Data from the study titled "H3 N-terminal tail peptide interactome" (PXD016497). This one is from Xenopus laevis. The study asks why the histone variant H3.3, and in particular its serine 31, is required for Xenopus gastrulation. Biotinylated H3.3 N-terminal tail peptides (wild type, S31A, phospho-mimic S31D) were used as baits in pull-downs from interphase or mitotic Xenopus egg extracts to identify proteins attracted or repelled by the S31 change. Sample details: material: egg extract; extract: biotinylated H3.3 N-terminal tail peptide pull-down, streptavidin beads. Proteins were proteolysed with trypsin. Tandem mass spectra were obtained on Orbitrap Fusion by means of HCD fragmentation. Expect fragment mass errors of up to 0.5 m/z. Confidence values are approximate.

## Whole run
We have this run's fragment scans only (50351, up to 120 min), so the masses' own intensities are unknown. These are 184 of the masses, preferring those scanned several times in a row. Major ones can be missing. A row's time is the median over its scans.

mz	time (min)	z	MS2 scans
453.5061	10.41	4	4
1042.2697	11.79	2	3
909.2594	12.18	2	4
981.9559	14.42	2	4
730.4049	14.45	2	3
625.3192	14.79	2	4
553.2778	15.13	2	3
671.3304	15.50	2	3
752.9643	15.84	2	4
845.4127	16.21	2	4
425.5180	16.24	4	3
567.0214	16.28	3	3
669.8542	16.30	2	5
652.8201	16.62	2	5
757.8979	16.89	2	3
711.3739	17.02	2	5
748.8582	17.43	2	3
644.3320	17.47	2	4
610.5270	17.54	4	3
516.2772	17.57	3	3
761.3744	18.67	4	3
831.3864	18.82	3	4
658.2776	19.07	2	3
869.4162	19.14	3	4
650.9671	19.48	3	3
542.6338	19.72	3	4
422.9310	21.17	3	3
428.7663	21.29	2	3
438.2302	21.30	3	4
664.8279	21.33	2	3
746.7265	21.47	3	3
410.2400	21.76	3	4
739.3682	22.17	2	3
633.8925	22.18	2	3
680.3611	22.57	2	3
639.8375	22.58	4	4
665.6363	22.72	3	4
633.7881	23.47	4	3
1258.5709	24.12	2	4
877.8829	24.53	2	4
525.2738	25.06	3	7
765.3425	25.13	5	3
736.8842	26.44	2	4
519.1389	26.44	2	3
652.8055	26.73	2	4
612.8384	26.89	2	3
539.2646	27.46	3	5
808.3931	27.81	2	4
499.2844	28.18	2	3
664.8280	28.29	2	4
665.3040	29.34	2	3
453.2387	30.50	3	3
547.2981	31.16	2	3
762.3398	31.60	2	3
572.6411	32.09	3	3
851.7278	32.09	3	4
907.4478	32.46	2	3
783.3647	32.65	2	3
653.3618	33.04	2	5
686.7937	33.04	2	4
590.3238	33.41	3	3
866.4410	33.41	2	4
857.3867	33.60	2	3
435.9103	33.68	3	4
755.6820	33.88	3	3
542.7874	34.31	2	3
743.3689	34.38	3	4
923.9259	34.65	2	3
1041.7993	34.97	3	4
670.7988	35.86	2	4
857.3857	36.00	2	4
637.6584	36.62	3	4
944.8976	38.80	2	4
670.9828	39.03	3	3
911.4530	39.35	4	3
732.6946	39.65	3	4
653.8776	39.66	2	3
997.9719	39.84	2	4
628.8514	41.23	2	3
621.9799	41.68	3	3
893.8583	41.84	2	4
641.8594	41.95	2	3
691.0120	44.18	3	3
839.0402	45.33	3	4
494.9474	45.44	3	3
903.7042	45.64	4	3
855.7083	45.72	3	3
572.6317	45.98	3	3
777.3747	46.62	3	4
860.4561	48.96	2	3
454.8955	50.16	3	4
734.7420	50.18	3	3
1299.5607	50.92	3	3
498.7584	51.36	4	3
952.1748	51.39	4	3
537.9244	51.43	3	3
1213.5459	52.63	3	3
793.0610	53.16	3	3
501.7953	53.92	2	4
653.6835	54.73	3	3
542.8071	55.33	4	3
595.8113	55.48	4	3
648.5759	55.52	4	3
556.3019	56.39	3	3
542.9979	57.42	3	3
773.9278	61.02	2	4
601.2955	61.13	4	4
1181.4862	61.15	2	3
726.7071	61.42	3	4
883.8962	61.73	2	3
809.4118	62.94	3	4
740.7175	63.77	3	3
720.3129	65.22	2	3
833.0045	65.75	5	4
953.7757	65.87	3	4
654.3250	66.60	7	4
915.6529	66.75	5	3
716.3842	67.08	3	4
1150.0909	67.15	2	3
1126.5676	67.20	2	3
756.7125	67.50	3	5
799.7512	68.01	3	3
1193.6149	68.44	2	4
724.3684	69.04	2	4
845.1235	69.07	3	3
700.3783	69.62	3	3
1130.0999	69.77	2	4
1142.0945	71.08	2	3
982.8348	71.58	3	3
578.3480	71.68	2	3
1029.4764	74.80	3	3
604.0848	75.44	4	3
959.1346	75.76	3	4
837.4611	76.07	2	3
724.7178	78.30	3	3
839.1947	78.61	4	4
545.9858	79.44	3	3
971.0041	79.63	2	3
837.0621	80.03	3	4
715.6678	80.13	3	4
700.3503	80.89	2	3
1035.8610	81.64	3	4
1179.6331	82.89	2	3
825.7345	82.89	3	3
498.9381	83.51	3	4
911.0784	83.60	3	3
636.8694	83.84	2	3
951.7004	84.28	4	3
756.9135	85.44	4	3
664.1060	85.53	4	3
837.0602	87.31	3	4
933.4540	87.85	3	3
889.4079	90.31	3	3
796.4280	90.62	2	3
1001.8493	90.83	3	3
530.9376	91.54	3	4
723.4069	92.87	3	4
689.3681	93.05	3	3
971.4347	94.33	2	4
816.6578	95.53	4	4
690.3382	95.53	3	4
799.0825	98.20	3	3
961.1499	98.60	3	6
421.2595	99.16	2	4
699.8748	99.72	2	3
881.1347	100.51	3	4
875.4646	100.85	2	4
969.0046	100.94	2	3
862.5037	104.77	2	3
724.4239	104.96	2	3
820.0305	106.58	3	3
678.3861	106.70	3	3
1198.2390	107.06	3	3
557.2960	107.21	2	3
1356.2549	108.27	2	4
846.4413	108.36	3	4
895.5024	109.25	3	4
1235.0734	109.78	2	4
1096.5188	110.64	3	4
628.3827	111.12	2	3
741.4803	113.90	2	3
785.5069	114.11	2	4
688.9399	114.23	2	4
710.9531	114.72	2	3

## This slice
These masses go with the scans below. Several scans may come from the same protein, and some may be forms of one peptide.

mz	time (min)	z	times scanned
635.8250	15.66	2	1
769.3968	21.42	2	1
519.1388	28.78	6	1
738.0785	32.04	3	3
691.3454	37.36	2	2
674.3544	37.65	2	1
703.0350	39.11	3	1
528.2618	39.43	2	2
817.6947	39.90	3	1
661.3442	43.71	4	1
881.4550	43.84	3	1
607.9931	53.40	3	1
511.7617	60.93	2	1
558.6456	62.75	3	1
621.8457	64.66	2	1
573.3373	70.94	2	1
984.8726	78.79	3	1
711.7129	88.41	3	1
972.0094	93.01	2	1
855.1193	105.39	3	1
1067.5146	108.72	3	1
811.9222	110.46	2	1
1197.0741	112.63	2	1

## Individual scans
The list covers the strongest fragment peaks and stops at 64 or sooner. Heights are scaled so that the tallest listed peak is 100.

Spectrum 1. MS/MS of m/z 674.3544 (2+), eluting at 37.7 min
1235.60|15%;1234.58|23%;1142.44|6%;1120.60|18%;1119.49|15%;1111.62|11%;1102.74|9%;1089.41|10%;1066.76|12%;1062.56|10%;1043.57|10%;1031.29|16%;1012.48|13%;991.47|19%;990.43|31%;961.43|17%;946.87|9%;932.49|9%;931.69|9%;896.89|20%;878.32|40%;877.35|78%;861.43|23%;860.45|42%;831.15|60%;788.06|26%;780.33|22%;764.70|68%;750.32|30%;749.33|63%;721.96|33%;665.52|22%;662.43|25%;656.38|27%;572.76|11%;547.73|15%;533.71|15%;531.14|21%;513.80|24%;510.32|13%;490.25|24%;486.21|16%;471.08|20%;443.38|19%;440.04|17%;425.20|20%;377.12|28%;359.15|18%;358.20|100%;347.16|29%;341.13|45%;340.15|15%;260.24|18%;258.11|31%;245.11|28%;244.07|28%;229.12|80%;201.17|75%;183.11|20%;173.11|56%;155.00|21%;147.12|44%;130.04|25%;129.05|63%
Proposed peptide: LDEIQSSEVSIK [99%]
Peak labels:
  129.05 y(1)-H2O
  147.12 y(1)
  201.17 a(2)
  229.12 b(2)
  260.24 y(2)
  340.15 b(3)-H2O
  347.16 y(3)
  358.20 b(3)
  359.15 b(3) M+1
  471.08 b(4)
  662.43 y(6)
  665.52 parent-H2O^2+
  749.33 y(7)
  750.32 y(7) M+1
  877.35 y(8)
  878.32 y(8) M+1
  990.43 y(9)
  991.47 y(9) M+1
  1119.49 y(10)
  1234.58 y(11)
  1235.60 y(11) M+1

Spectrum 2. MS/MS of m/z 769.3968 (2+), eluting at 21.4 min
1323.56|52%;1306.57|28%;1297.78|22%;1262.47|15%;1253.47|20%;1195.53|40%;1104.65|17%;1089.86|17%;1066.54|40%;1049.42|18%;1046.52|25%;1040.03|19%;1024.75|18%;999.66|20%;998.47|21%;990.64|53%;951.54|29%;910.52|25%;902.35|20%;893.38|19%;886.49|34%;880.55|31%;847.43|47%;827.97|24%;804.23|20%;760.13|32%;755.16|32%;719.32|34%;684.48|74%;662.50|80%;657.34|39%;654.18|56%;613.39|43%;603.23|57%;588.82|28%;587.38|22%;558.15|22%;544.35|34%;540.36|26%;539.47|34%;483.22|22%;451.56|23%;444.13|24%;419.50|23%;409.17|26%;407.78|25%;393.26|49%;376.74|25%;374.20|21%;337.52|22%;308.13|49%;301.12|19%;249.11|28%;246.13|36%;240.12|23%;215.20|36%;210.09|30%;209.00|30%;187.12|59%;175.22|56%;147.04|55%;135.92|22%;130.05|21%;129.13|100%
Proposed peptide: TLEQDATYEIAKR [98%]
Peak labels:
  135.92 immonium Y
  175.22 y(1)
  187.12 a(2)
  215.20 b(2)
  374.20 y(3)
  444.13 a(4)
  587.38 b(5)
  662.50 y(11)^2+
  719.32 y(12)^2+
  760.13 parent-H2O^2+
  880.55 y(7)
  951.54 y(8)
  1066.54 y(9)
  1306.57 y(11)-NH3
  1323.56 y(11)

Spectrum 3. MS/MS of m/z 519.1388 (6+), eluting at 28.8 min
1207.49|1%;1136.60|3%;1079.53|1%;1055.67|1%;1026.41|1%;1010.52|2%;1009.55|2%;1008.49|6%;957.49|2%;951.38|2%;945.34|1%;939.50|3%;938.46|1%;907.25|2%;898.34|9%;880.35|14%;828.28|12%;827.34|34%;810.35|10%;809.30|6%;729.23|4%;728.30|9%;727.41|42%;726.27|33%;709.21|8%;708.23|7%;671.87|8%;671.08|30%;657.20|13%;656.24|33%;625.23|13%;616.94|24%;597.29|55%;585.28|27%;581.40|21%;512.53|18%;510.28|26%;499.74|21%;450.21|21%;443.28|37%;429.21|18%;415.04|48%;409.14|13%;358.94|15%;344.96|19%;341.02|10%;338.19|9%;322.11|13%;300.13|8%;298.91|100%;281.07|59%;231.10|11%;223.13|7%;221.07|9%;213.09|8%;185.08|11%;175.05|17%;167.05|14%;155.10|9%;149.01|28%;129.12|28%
Proposed peptide: not identified

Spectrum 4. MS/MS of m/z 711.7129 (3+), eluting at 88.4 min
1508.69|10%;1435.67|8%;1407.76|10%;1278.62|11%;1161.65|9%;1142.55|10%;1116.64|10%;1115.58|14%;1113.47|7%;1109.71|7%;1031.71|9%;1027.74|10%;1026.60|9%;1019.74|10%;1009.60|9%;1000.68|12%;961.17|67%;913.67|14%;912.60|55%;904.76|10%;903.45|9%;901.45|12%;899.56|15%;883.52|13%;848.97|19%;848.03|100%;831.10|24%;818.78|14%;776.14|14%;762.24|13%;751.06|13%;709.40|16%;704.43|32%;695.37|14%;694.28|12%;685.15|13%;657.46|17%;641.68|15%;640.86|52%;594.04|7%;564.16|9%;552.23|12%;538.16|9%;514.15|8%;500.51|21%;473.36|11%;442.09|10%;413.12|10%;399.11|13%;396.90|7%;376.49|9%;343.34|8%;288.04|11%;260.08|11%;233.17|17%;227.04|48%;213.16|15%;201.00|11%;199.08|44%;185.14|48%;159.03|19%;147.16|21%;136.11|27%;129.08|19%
Proposed peptide: IVPEWTEYDTEIRQLLK [99%]
Peak labels:
  129.08 y(1)-H2O
  136.11 immonium Y
  147.16 y(1)
  159.03 immonium W
  185.14 a(2)
  213.16 b(2)
  260.08 y(2)
  640.86 y(15)^3+
  657.46 y(5)
  695.37 y(11)-H2O^2+
  704.43 y(11)^2+
  848.03 y(13)^2+
  899.56 y(7)
  903.45 y(14)-H2O^2+
  912.60 y(14)^2+
  961.17 y(15)^2+
  1000.68 y(8)
  1115.58 y(9)
  1116.64 y(9) M+1
  1278.62 y(10)
  1407.76 y(11)
  1508.69 y(12)

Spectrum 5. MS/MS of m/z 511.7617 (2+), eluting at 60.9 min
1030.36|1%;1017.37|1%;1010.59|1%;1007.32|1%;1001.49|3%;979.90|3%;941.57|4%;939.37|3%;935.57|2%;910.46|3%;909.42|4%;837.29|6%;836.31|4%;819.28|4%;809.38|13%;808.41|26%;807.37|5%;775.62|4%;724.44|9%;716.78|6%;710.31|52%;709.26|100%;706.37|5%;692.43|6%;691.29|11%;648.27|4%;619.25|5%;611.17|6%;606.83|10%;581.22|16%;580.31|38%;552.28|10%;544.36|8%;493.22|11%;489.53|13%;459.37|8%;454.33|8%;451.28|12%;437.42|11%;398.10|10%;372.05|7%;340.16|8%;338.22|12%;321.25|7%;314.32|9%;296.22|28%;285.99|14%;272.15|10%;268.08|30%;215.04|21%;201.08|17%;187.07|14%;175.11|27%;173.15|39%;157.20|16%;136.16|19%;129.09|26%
Proposed peptide: (ac)-ATVEELYR [99%]
Peak labels:
  136.16 immonium Y
  175.11 y(1)
  187.07 a(2)
  215.04 b(2)
  296.22 b(3)-H2O
  314.32 b(3)
  321.25 y(2)-NH3
  338.22 y(2)
  451.28 y(3)
  580.31 y(4)
  581.22 y(4) M+1
  691.29 y(5)-H2O
  692.43 y(5)-H2O M+1
  709.26 y(5)
  710.31 y(5) M+1
  808.41 y(6)
  809.38 y(6) M+1
  909.42 y(7)
  910.46 y(7) M+1

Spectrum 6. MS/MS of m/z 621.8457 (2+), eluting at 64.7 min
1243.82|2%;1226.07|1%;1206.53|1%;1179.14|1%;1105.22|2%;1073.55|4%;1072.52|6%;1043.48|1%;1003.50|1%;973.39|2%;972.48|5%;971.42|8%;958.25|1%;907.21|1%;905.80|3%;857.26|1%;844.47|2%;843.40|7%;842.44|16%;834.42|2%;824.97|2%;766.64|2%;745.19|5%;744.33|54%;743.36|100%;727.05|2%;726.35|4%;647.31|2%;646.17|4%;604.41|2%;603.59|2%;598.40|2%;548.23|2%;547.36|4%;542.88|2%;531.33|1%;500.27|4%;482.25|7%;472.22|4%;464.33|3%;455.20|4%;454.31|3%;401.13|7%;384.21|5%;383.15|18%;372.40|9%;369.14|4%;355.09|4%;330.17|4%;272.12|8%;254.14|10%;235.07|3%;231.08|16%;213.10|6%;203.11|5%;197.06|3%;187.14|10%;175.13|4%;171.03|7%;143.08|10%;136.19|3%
Proposed peptide: GLTEVPVSVWR [99%]
Peak labels:
  143.08 a(2)
  171.03 b(2)
  175.13 y(1)
  254.14 b(3)-H2O
  272.12 b(3)
  372.40 y(6)^2+
  383.15 b(4)-H2O
  384.21 b(4)-H2O M+1
  401.13 b(4)
  472.22 a(5)
  482.25 b(5)-H2O
  500.27 b(5)
  547.36 y(4)
  646.17 y(5)
  647.31 y(5) M+1
  726.35 y(6)-NH3
  743.36 y(6)
  744.33 y(6) M+1
  842.44 y(7)
  843.40 y(7) M+1
  971.42 y(8)
  972.48 y(8) M+1
  1072.52 y(9)
  1073.55 y(9) M+1

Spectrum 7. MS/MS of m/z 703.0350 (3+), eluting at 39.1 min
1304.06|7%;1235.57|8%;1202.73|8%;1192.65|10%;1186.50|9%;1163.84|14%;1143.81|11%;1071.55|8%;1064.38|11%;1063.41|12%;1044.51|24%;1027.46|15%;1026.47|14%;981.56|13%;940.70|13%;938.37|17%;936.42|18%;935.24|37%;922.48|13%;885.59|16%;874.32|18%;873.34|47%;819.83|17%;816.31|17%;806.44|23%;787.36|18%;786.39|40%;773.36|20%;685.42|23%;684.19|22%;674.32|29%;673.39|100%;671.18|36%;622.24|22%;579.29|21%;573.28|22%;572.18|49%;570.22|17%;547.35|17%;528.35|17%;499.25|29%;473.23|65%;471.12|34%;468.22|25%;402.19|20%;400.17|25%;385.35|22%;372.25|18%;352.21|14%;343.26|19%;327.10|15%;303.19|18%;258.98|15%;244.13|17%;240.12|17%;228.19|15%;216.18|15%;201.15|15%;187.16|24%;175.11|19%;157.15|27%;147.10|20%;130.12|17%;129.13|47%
Proposed peptide: AIEHQLNEQGNSLTVANLR [99%]
Peak labels:
  157.15 a(2) or y(1)-H2O
  175.11 y(1)
  402.19 y(3)
  468.22 b(8)^2+
  473.23 y(4)
  572.18 y(5)
  573.28 y(5) M+1
  579.29 b(5)
  673.39 y(6)
  786.39 y(7)
  787.36 y(7) M+1
  806.44 b(7)
  873.34 y(8)
  874.32 y(8) M+1
  935.24 b(8)
  936.42 b(8) M+1
  1044.51 y(10)
  1063.41 b(9)
  1064.38 b(9) M+1

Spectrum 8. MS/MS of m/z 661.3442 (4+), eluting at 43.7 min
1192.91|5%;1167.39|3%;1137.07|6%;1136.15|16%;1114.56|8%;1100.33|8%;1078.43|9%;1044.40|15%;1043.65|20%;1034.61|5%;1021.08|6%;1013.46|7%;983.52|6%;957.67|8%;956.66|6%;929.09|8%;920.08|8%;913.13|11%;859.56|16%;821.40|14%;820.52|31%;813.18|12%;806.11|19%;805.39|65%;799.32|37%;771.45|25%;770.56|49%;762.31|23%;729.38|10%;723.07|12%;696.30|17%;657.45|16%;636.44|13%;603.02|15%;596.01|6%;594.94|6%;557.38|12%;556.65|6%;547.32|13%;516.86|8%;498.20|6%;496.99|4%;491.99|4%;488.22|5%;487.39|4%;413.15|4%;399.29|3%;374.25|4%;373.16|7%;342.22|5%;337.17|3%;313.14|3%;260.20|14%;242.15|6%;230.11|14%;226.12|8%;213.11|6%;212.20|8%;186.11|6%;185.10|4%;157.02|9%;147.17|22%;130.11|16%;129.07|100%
Proposed peptide: TKEEENEDKPIRSLDEGDIALLK [99%]
Peak labels:
  129.07 y(1)-H2O
  147.17 y(1)
  212.20 b(2)-H2O
  230.11 b(2)
  242.15 y(2)-H2O
  260.20 y(2)
  342.22 b(3)-NH3
  373.16 y(3)
  487.39 y(9)^2+
  557.38 y(5)
  657.45 b(11)^2+
  696.30 b(18)^3+
  729.38 y(7)
  762.31 y(20)^3+
  770.56 y(14)^2+
  799.32 y(21)-H2O^3+
  805.39 y(21)^3+
  957.67 b(16)^2+
  1013.46 y(18)^2+
  1034.61 b(18)-H2O^2+
  1043.65 b(18)^2+
  1078.43 y(19)^2+
  1100.33 b(19)^2+

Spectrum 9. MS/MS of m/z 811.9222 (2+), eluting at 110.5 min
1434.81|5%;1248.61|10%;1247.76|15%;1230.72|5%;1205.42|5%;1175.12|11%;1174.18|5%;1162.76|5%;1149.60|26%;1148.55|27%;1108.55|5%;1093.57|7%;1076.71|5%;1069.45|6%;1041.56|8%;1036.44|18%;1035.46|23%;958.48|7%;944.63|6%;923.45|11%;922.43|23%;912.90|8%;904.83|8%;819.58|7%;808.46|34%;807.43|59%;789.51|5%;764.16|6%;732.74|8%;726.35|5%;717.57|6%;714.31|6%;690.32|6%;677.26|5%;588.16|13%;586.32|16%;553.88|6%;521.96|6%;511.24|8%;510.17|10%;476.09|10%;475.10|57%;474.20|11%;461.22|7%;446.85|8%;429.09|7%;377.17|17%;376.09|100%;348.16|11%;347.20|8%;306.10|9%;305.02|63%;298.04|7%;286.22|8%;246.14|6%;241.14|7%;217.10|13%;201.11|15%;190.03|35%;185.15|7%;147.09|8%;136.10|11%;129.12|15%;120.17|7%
Proposed peptide: (ac)-M(ox)DAVLLDPSLYTVK [99%]
Peak labels:
  129.12 y(1)-H2O
  136.10 immonium Y
  147.09 y(1)
  190.03 b(1)
  246.14 y(2)
  305.02 b(2)
  347.20 y(3)
  348.16 a(3)
  376.09 b(3)
  377.17 b(3) M+1
  475.10 b(4)
  476.09 b(4) M+1
  510.17 y(4)
  588.16 b(5)
  717.57 y(13)^2+
  789.51 y(7)-H2O
  807.43 y(7)
  808.46 y(7) M+1
  922.43 y(8)
  923.45 y(8) M+1
  1035.46 y(9)
  1036.44 y(9) M+1
  1148.55 y(10)
  1230.72 y(11)-NH3
  1247.76 y(11)
  1248.61 y(11) M+1

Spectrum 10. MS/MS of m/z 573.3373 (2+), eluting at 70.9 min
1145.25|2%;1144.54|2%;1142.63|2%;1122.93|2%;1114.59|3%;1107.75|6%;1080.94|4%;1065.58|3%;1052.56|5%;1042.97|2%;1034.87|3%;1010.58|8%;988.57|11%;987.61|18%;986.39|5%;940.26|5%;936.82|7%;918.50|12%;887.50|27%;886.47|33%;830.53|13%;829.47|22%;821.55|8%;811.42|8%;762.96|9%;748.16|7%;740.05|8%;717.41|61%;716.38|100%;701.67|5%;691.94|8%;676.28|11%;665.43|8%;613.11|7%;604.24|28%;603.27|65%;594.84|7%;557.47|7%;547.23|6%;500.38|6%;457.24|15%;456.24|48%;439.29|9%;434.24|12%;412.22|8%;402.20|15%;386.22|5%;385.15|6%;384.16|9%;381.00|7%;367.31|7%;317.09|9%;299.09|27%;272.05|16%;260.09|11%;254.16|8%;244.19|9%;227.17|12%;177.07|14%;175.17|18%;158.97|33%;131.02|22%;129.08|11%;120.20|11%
Proposed peptide: SATGILFPLAR [99%]
Peak labels:
  120.20 immonium F
  131.02 a(2)
  158.97 b(2)
  175.17 y(1)
  260.09 b(3)
  299.09 b(4)-H2O
  317.09 b(4)
  402.20 a(5)
  412.22 b(5)-H2O
  439.29 y(4)-NH3
  456.24 y(4)
  457.24 y(4) M+1
  603.27 y(5)
  604.24 y(5) M+1
  716.38 y(6)
  717.41 y(6) M+1
  811.42 y(7)-H2O
  829.47 y(7)
  830.53 y(7) M+1
  886.47 y(8)
  987.61 y(9)
  988.57 y(9) M+1

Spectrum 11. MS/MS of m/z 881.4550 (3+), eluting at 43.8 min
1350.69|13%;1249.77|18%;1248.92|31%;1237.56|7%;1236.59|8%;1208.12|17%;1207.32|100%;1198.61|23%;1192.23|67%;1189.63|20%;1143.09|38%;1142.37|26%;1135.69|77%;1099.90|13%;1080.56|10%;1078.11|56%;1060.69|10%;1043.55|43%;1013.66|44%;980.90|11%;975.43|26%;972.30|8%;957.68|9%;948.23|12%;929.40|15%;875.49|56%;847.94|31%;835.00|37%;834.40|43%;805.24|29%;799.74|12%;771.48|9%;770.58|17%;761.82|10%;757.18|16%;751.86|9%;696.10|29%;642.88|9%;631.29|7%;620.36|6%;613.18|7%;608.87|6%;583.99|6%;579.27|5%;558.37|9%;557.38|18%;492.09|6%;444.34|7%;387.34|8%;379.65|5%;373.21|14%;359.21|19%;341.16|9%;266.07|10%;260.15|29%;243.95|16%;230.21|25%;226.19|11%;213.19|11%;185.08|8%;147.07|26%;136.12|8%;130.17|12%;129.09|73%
Same neutral mass as scan 8, at another charge and at about the same time. Recurring here: scan 8's y(1), y(2), y(3), y(5), y(14)^2+, y(18)^2+, y(19)^2+ and y(21)^3+.
Proposed peptide: TKEEENEDKPIRSLDEGDIALLK [99%]
Peak labels:
  129.09 y(1)-H2O
  147.07 y(1)
  213.19 b(2)-NH3
  230.21 b(2)
  260.15 y(2)
  341.16 b(3)-H2O
  359.21 b(3)
  373.21 y(3)
  444.34 y(4)
  557.38 y(5)
  579.27 y(11)-NH3^2+
  696.10 b(18)^3+
  770.58 y(14)^2+
  805.24 y(21)^3+
  834.40 y(15)^2+
  847.94 y(22)^3+
  875.49 parent-H2O^3+
  957.68 b(16)^2+
  975.43 b(8)
  1013.66 y(18)^2+
  1043.55 b(18)^2+
  1078.11 y(19)^2+
  1099.90 b(19)^2+
  1135.69 b(20)^2+
  1192.23 b(21)^2+
  1207.32 y(21)^2+
  1248.92 b(22)^2+

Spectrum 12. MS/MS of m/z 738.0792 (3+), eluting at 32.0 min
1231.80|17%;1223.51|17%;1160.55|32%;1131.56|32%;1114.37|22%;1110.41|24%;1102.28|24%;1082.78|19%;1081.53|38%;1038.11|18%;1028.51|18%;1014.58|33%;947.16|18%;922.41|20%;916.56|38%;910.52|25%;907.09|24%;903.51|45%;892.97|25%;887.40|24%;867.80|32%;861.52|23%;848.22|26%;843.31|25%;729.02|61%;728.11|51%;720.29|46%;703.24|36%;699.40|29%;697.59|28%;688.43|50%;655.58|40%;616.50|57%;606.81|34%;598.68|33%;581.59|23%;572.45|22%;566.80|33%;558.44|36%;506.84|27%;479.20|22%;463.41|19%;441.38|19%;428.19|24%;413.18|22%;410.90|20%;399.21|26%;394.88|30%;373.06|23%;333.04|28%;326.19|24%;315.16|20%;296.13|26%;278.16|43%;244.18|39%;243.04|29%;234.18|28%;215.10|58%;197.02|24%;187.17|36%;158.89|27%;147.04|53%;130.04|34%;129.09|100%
Proposed peptide: not identified

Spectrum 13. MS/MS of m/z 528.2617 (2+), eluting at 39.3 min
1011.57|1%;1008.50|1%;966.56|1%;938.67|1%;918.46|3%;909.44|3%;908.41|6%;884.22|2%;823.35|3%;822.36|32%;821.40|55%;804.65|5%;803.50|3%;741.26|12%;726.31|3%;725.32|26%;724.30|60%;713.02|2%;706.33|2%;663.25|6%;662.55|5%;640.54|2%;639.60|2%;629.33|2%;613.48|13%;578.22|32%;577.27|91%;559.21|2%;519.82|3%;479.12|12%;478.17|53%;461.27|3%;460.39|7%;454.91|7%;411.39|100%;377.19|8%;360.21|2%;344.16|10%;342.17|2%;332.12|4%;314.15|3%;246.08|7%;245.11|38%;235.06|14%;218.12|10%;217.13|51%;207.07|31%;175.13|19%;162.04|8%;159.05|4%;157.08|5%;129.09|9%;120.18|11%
Proposed peptide: FSPFVTSDR [99%]
Peak labels:
  157.08 y(1)-H2O
  175.13 y(1)
  207.07 a(2)
  217.13 b(2)-H2O
  235.06 b(2)
  314.15 b(3)-H2O
  332.12 b(3)
  377.19 y(3)
  411.39 y(7)^2+
  454.91 y(8)^2+
  478.17 y(4)
  559.21 y(5)-H2O
  577.27 y(5)
  706.33 y(6)-H2O
  724.30 y(6)
  725.32 y(6) M+1
  803.50 y(7)-H2O
  821.40 y(7)
  822.36 y(7) M+1
  908.41 y(8)
  909.44 y(8) M+1

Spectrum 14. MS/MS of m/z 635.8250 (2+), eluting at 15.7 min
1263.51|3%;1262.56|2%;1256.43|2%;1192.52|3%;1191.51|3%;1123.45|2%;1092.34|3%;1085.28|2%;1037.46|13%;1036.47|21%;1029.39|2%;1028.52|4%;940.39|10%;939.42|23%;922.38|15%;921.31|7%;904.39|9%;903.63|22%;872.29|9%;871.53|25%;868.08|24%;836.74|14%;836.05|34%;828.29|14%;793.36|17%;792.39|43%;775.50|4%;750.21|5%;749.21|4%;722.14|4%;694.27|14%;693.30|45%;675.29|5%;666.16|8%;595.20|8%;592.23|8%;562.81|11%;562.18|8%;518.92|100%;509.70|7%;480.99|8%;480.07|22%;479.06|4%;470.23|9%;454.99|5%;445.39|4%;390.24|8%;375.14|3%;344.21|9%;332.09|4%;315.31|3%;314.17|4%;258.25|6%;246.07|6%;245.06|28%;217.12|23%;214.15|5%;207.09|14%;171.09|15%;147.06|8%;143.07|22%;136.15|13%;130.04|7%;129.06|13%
Compared with scan 13, the neutral mass is about 215.13 Da heavier. The peaks in common include scan 13's b(3). Shifted by that mass: that scan's y(1) to 390.24 (y(3) here), y(3) to 592.23 (y(5) here), y(4) to 693.30 (y(6) here), y(5) to 792.39 (y(7) here), y(6) to 939.42 (y(8) here).
Proposed peptide: FSPFVTSDRSK [99%]
Peak labels:
  129.06 y(1)-H2O
  147.06 y(1)
  207.09 a(2)
  217.12 y(2)-NH3 or b(2)-H2O
  314.17 b(3)-H2O
  332.09 b(3)
  390.24 y(3)
  470.23 y(8)^2+
  479.06 b(4)
  518.92 y(9)^2+
  562.18 y(10)^2+
  592.23 y(5)
  675.29 y(6)-H2O
  693.30 y(6)
  694.27 y(6) M+1
  792.39 y(7)
  793.36 y(7) M+1
  922.38 y(8)-NH3
  939.42 y(8)
  940.39 y(8) M+1
  1036.47 y(9)
  1123.45 y(10)

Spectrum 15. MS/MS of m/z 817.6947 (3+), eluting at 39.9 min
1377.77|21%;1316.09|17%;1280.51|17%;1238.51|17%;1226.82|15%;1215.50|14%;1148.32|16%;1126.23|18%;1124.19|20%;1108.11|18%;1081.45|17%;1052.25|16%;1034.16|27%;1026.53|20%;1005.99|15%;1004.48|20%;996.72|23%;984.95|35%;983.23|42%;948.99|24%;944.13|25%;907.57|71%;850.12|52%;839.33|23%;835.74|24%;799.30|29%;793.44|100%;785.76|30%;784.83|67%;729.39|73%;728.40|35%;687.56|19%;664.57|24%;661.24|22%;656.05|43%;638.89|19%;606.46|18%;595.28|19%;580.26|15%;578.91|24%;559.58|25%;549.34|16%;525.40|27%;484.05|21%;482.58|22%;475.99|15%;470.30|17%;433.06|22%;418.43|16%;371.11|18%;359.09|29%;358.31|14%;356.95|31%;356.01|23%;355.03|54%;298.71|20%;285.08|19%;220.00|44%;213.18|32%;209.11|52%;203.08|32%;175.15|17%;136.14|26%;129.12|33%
Proposed peptide: HAYGLGEHYNSVEQLDTSTENS [90%]
Peak labels:
  136.14 immonium Y
  203.08 y(2)-NH3
  209.11 b(2)
  220.00 y(2)
  433.06 y(4)-NH3 or b(8)^2+
  606.46 b(11)-H2O^2+
  656.05 b(12)-H2O^2+
  728.40 b(7)
  729.39 b(13)^2+
  793.44 b(14)^2+
  850.12 b(15)^2+
  907.57 b(16)^2+
  948.99 b(17)-H2O^2+
  1052.25 b(19)^2+

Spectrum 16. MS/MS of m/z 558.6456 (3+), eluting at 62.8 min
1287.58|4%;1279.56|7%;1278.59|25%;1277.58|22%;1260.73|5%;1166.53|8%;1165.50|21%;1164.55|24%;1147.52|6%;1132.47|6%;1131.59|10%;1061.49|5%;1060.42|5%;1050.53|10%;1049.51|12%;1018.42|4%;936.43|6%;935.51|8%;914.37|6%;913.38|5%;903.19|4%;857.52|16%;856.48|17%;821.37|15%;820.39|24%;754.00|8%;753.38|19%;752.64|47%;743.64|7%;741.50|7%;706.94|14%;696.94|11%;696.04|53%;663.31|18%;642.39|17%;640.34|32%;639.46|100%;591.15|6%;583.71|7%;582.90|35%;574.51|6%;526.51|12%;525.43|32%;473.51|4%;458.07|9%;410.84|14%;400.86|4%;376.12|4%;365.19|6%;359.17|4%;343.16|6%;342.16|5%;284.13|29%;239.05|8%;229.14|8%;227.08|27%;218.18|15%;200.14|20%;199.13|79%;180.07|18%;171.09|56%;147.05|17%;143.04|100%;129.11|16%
Proposed peptide: AVLILDNDGERLFAK [99%]
Peak labels:
  129.11 y(1)-H2O
  143.04 a(2)
  147.05 y(1)
  171.09 b(2)
  199.13 b(4)^2+
  218.18 y(2)
  284.13 b(3)
  365.19 y(3)
  410.84 y(7)^2+
  525.43 y(9)^2+
  582.90 y(10)^2+
  639.46 y(11)^2+
  696.04 y(12)^2+
  752.64 y(13)^2+
  820.39 y(7)
  821.37 y(7) M+1
  935.51 y(8)
  936.43 y(8) M+1
  1049.51 y(9)
  1050.53 y(9) M+1
  1147.52 y(10)-NH3
  1164.55 y(10)
  1165.50 y(10) M+1
  1277.58 y(11)

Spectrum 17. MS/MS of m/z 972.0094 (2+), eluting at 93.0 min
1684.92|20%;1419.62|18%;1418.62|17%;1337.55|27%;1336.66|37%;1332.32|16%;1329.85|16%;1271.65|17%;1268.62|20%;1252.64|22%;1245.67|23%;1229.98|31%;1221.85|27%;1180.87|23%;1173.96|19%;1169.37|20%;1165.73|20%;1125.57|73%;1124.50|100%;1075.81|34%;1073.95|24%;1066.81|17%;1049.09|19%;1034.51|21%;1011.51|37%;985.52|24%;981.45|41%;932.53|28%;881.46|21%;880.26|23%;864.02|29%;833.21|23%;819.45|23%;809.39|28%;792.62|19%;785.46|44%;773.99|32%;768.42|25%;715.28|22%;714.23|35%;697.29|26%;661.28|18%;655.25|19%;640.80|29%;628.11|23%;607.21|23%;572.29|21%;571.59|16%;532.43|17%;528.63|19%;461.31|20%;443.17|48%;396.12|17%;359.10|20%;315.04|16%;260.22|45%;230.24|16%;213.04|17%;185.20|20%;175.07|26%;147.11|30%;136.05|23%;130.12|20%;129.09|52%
Proposed peptide: (ac)-ASERLDAPELPDFTVLK [99%]
Peak labels:
  129.09 y(1)-H2O
  147.11 y(1)
  260.22 y(2)
  697.29 b(6)-NH3
  714.23 b(6)
  768.42 b(7)-NH3
  785.46 b(7)
  819.45 y(7)
  932.53 y(8)
  1011.51 b(9)
  1124.50 b(10)
  1125.57 b(10) M+1
  1336.66 b(12)
  1337.55 b(12) M+1

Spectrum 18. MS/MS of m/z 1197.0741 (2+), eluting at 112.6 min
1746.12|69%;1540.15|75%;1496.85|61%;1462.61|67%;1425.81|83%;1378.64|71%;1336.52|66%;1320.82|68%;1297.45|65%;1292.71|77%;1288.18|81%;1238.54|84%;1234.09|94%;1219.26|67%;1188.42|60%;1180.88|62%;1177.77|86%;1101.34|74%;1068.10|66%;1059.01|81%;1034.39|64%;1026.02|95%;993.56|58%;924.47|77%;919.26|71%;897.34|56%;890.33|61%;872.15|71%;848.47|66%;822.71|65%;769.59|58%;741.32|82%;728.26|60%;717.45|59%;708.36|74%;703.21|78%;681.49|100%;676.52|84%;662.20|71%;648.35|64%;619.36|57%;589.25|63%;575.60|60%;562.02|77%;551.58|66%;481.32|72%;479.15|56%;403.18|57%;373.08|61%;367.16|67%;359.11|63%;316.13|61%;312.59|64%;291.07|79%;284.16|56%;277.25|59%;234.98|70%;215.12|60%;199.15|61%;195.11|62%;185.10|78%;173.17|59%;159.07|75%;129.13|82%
Proposed peptide: none found

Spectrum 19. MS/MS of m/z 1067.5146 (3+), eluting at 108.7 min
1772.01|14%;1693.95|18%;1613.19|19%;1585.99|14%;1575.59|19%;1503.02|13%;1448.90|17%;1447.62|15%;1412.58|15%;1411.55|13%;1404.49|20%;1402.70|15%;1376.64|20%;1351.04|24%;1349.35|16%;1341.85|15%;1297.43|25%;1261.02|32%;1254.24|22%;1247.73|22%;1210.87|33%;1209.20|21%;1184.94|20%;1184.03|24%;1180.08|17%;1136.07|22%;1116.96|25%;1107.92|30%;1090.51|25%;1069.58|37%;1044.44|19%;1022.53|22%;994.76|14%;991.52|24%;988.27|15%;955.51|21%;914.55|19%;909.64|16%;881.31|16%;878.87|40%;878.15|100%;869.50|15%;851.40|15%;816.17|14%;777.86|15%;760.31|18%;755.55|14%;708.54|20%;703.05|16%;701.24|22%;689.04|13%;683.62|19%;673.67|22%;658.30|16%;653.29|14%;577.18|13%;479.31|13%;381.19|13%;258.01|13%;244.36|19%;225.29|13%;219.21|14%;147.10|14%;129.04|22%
Proposed peptide: no confident match

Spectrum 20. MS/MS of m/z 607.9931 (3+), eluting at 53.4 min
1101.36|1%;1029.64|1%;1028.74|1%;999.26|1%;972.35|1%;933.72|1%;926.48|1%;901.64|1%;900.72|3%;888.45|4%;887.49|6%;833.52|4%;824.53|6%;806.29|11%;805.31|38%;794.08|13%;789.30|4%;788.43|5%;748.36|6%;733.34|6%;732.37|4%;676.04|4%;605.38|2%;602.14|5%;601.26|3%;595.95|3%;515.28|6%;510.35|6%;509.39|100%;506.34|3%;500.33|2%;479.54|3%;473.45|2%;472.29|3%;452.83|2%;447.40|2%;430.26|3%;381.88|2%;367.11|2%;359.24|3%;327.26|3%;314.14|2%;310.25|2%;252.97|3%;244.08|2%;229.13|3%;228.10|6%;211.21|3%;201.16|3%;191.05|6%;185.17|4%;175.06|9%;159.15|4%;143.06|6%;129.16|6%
Proposed peptide: SMSVERDIRFELLAR [99%]
Peak labels:
  175.06 y(1)
  191.05 a(2)
  228.10 y(2)-H2O
  359.24 y(3)
  472.29 y(4)
  509.39 y(8)^2+
  601.26 y(5)
  676.04 b(11)^2+
  732.37 b(12)^2+
  748.36 y(6)
  805.31 b(7)
  806.29 b(7) M+1
  824.53 b(14)^2+
  887.49 y(7)-NH3
  888.45 y(7)-NH3 M+1

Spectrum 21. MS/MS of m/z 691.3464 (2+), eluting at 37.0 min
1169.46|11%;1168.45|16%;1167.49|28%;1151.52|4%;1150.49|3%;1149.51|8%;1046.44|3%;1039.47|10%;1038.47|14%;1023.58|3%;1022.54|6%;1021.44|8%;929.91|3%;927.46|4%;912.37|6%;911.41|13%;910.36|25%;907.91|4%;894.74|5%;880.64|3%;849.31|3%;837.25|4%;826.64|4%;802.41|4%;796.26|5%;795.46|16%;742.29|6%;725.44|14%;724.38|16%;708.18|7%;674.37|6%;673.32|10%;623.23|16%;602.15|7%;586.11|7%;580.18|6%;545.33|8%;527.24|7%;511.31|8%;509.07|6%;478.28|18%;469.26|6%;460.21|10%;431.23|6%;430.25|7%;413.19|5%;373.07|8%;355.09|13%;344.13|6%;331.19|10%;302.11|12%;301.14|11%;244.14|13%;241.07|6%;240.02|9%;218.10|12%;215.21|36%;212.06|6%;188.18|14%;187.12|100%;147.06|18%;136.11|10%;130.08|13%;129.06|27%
Against scan 2, this peptide measures about 156.10 Da lighter. Shared peaks include that scan's b(2). Moved by the same mass: that scan's y(3) to 218.10 (y(2) here), y(7) to 724.38 (y(6) here), y(8) to 795.46 (y(7) here), y(9) to 910.36 (y(8) here), y(11) to 1167.49 (y(10) here).
Proposed peptide: TLEQDATYEIAK [99%]
Peak labels:
  129.06 y(1)-H2O
  136.11 immonium Y
  147.06 y(1)
  187.12 a(2)
  215.21 b(2)
  218.10 y(2)
  331.19 y(3)
  344.13 b(3)
  460.21 y(4)
  623.23 y(5)
  724.38 y(6)
  742.29 b(7)-NH3
  795.46 y(7)
  910.36 y(8)
  911.41 y(8) M+1
  1021.44 y(9)-NH3
  1022.54 y(9)-NH3 M+1
  1038.47 y(9)
  1039.47 y(9) M+1
  1149.51 y(10)-H2O
  1167.49 y(10)
  1168.45 y(10) M+1

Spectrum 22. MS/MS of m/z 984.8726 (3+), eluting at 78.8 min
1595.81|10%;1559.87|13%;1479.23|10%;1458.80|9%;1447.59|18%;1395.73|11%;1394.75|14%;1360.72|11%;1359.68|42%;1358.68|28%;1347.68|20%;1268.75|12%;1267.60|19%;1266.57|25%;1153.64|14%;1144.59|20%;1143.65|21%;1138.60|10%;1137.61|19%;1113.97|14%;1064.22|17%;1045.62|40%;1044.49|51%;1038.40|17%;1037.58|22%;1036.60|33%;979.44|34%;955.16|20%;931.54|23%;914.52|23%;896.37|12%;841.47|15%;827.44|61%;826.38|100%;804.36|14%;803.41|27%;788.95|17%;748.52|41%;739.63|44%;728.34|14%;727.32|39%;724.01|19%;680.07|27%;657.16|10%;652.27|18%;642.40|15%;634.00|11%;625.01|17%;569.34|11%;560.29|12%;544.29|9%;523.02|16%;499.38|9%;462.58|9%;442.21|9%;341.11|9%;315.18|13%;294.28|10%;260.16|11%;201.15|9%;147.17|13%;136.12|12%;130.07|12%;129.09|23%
Proposed peptide: VALRGDDVPLTEQTVSQVLQSAKEQIK [99%]
Peak labels:
  129.09 y(1)-H2O
  147.17 y(1)
  260.16 y(2)
  523.02 y(9)^2+
  569.34 b(11)^2+
  680.07 y(12)^2+
  727.32 b(7)
  728.34 b(7) M+1
  739.63 b(14)-H2O^2+
  748.52 b(14)^2+
  788.95 b(15)-H2O^2+
  803.41 y(7)
  804.36 y(7) M+1
  826.38 b(8)
  827.44 b(8) M+1
  841.47 b(16)^2+
  896.37 b(17)-H2O^2+
  914.52 y(8)-NH3
  931.54 y(8)
  955.16 b(18)^2+
  1036.60 b(10)
  1037.58 b(10) M+1
  1044.49 y(9)
  1045.62 y(9) M+1
  1064.22 y(19)^2+
  1113.97 y(20)^2+
  1137.61 b(11)
  1138.60 b(11) M+1
  1143.65 y(10)
  1266.57 b(12)
  1267.60 b(12) M+1
  1347.68 b(25)^2+
  1358.68 y(12)
  1394.75 b(13) or b(26)-H2O^2+

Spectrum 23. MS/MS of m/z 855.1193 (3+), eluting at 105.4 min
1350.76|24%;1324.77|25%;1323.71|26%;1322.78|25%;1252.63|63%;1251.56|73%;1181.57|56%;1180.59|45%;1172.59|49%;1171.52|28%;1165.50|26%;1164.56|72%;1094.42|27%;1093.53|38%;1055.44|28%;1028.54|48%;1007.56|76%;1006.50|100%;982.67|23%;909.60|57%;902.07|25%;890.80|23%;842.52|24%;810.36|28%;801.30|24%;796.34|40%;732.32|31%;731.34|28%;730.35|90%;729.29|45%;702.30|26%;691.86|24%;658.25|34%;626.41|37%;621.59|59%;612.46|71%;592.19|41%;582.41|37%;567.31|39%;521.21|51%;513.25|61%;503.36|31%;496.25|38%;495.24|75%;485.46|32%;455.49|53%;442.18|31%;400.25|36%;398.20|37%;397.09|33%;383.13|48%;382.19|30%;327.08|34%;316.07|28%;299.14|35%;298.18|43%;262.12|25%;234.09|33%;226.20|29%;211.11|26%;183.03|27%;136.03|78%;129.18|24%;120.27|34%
Proposed peptide: QASLIPEAVFNAAASSPITTVNFSK [99%]
Peak labels:
  183.03 b(2)-NH3
  234.09 y(2)
  382.19 b(4)-H2O
  383.13 b(4)-NH3
  400.25 b(4)
  495.24 y(4)
  513.25 b(5)
  612.46 b(12)-H2O^2+
  621.59 b(12)^2+
  626.41 y(12)^2+
  796.34 y(7)
  810.36 b(8)
  909.60 y(8) or b(9)
  1006.50 y(9)
  1007.56 y(9) M+1
  1093.53 y(10)
  1094.42 y(10) M+1
  1180.59 y(11)
  1251.56 y(12)
  1252.63 y(12) M+1
  1322.78 y(13)

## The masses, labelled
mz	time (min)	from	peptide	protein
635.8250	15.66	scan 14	FSPFVTSDRSK	KOW domain-containing protein (A0A974DDC3)
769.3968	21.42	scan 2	TLEQDATYEIAKR	lig1
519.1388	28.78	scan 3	not assigned	-
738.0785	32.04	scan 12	not assigned	-
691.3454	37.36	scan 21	TLEQDATYEIAK	lig1
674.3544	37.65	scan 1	LDEIQSSEVSIK	Nucleoprotein TPR (A0A974D021)
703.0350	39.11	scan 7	AIEHQLNEQGNSLTVANLR	otud6b
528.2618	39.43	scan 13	FSPFVTSDR	KOW domain-containing protein (A0A974DDC3)
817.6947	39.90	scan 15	HAYGLGEHYNSVEQLDTSTENS	otud6b
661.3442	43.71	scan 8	TKEEENEDKPIRSLDEGDIALLK	a variant or close relative of psmc2
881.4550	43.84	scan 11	TKEEENEDKPIRSLDEGDIALLK	a variant or close relative of psmc2
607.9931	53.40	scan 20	SMSVERDIRFELLAR	psmc2
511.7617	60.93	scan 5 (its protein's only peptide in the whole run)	(ac)-ATVEELYR	api5-a (rests on one peptide)
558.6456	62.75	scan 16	AVLILDNDGERLFAK	Copz1
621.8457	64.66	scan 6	GLTEVPVSVWR	lrrc40
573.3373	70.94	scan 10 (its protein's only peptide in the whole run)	SATGILFPLAR	Cell division cycle-associated protein 7 isoform X1 (A0A8J0U8Q3) (rests on one peptide)
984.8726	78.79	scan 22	VALRGDDVPLTEQTVSQVLQSAKEQIK	Copz1
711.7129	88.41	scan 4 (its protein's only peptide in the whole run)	IVPEWTEYDTEIRQLLK	uggt2.L (or a close relative) (rests on one peptide)
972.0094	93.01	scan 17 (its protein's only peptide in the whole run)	(ac)-ASERLDAPELPDFTVLK	vps33b.L (rests on one peptide)
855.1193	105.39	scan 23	QASLIPEAVFNAAASSPITTVNFSK	lrrc40
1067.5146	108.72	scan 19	not assigned	-
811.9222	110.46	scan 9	(ac)-M(ox)DAVLLDPSLYTVK	Copz1
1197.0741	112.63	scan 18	not assigned	-

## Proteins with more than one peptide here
- Scans 2 and 21: 2 peptides of DNA ligase 1 (lig1, P51892). These scans cover residues 879-891 of its 1070 residues.
- Scans 6 and 23: 2 peptides of Leucine-rich repeat-containing protein 40 (lrrc40, Q6GPJ5). These scans cover residues 47-57 and 413-437 of its 605 residues.
- Scans 7 and 15: 2 peptides of Deubiquitinase OTUD6B (otud6b, Q6GM06). These scans cover residues 165-183 and 273-294 of its 294 residues.
- Scans 8, 11 and 20: 2 peptides of 26S proteasome regulatory subunit 7 (psmc2, P46472) or of its close relatives.
- Scans 9, 16 and 22: 3 peptides of Coatomer subunit zeta (Copz1, Q801P3). These scans cover residues 11-39 and 156-182 of its 187 residues.
- Scans 13 and 14: 2 peptides of KOW domain-containing protein (XELAEV_18017255mg, A0A974DDC3). These scans cover residues 35-45 of its 177 residues.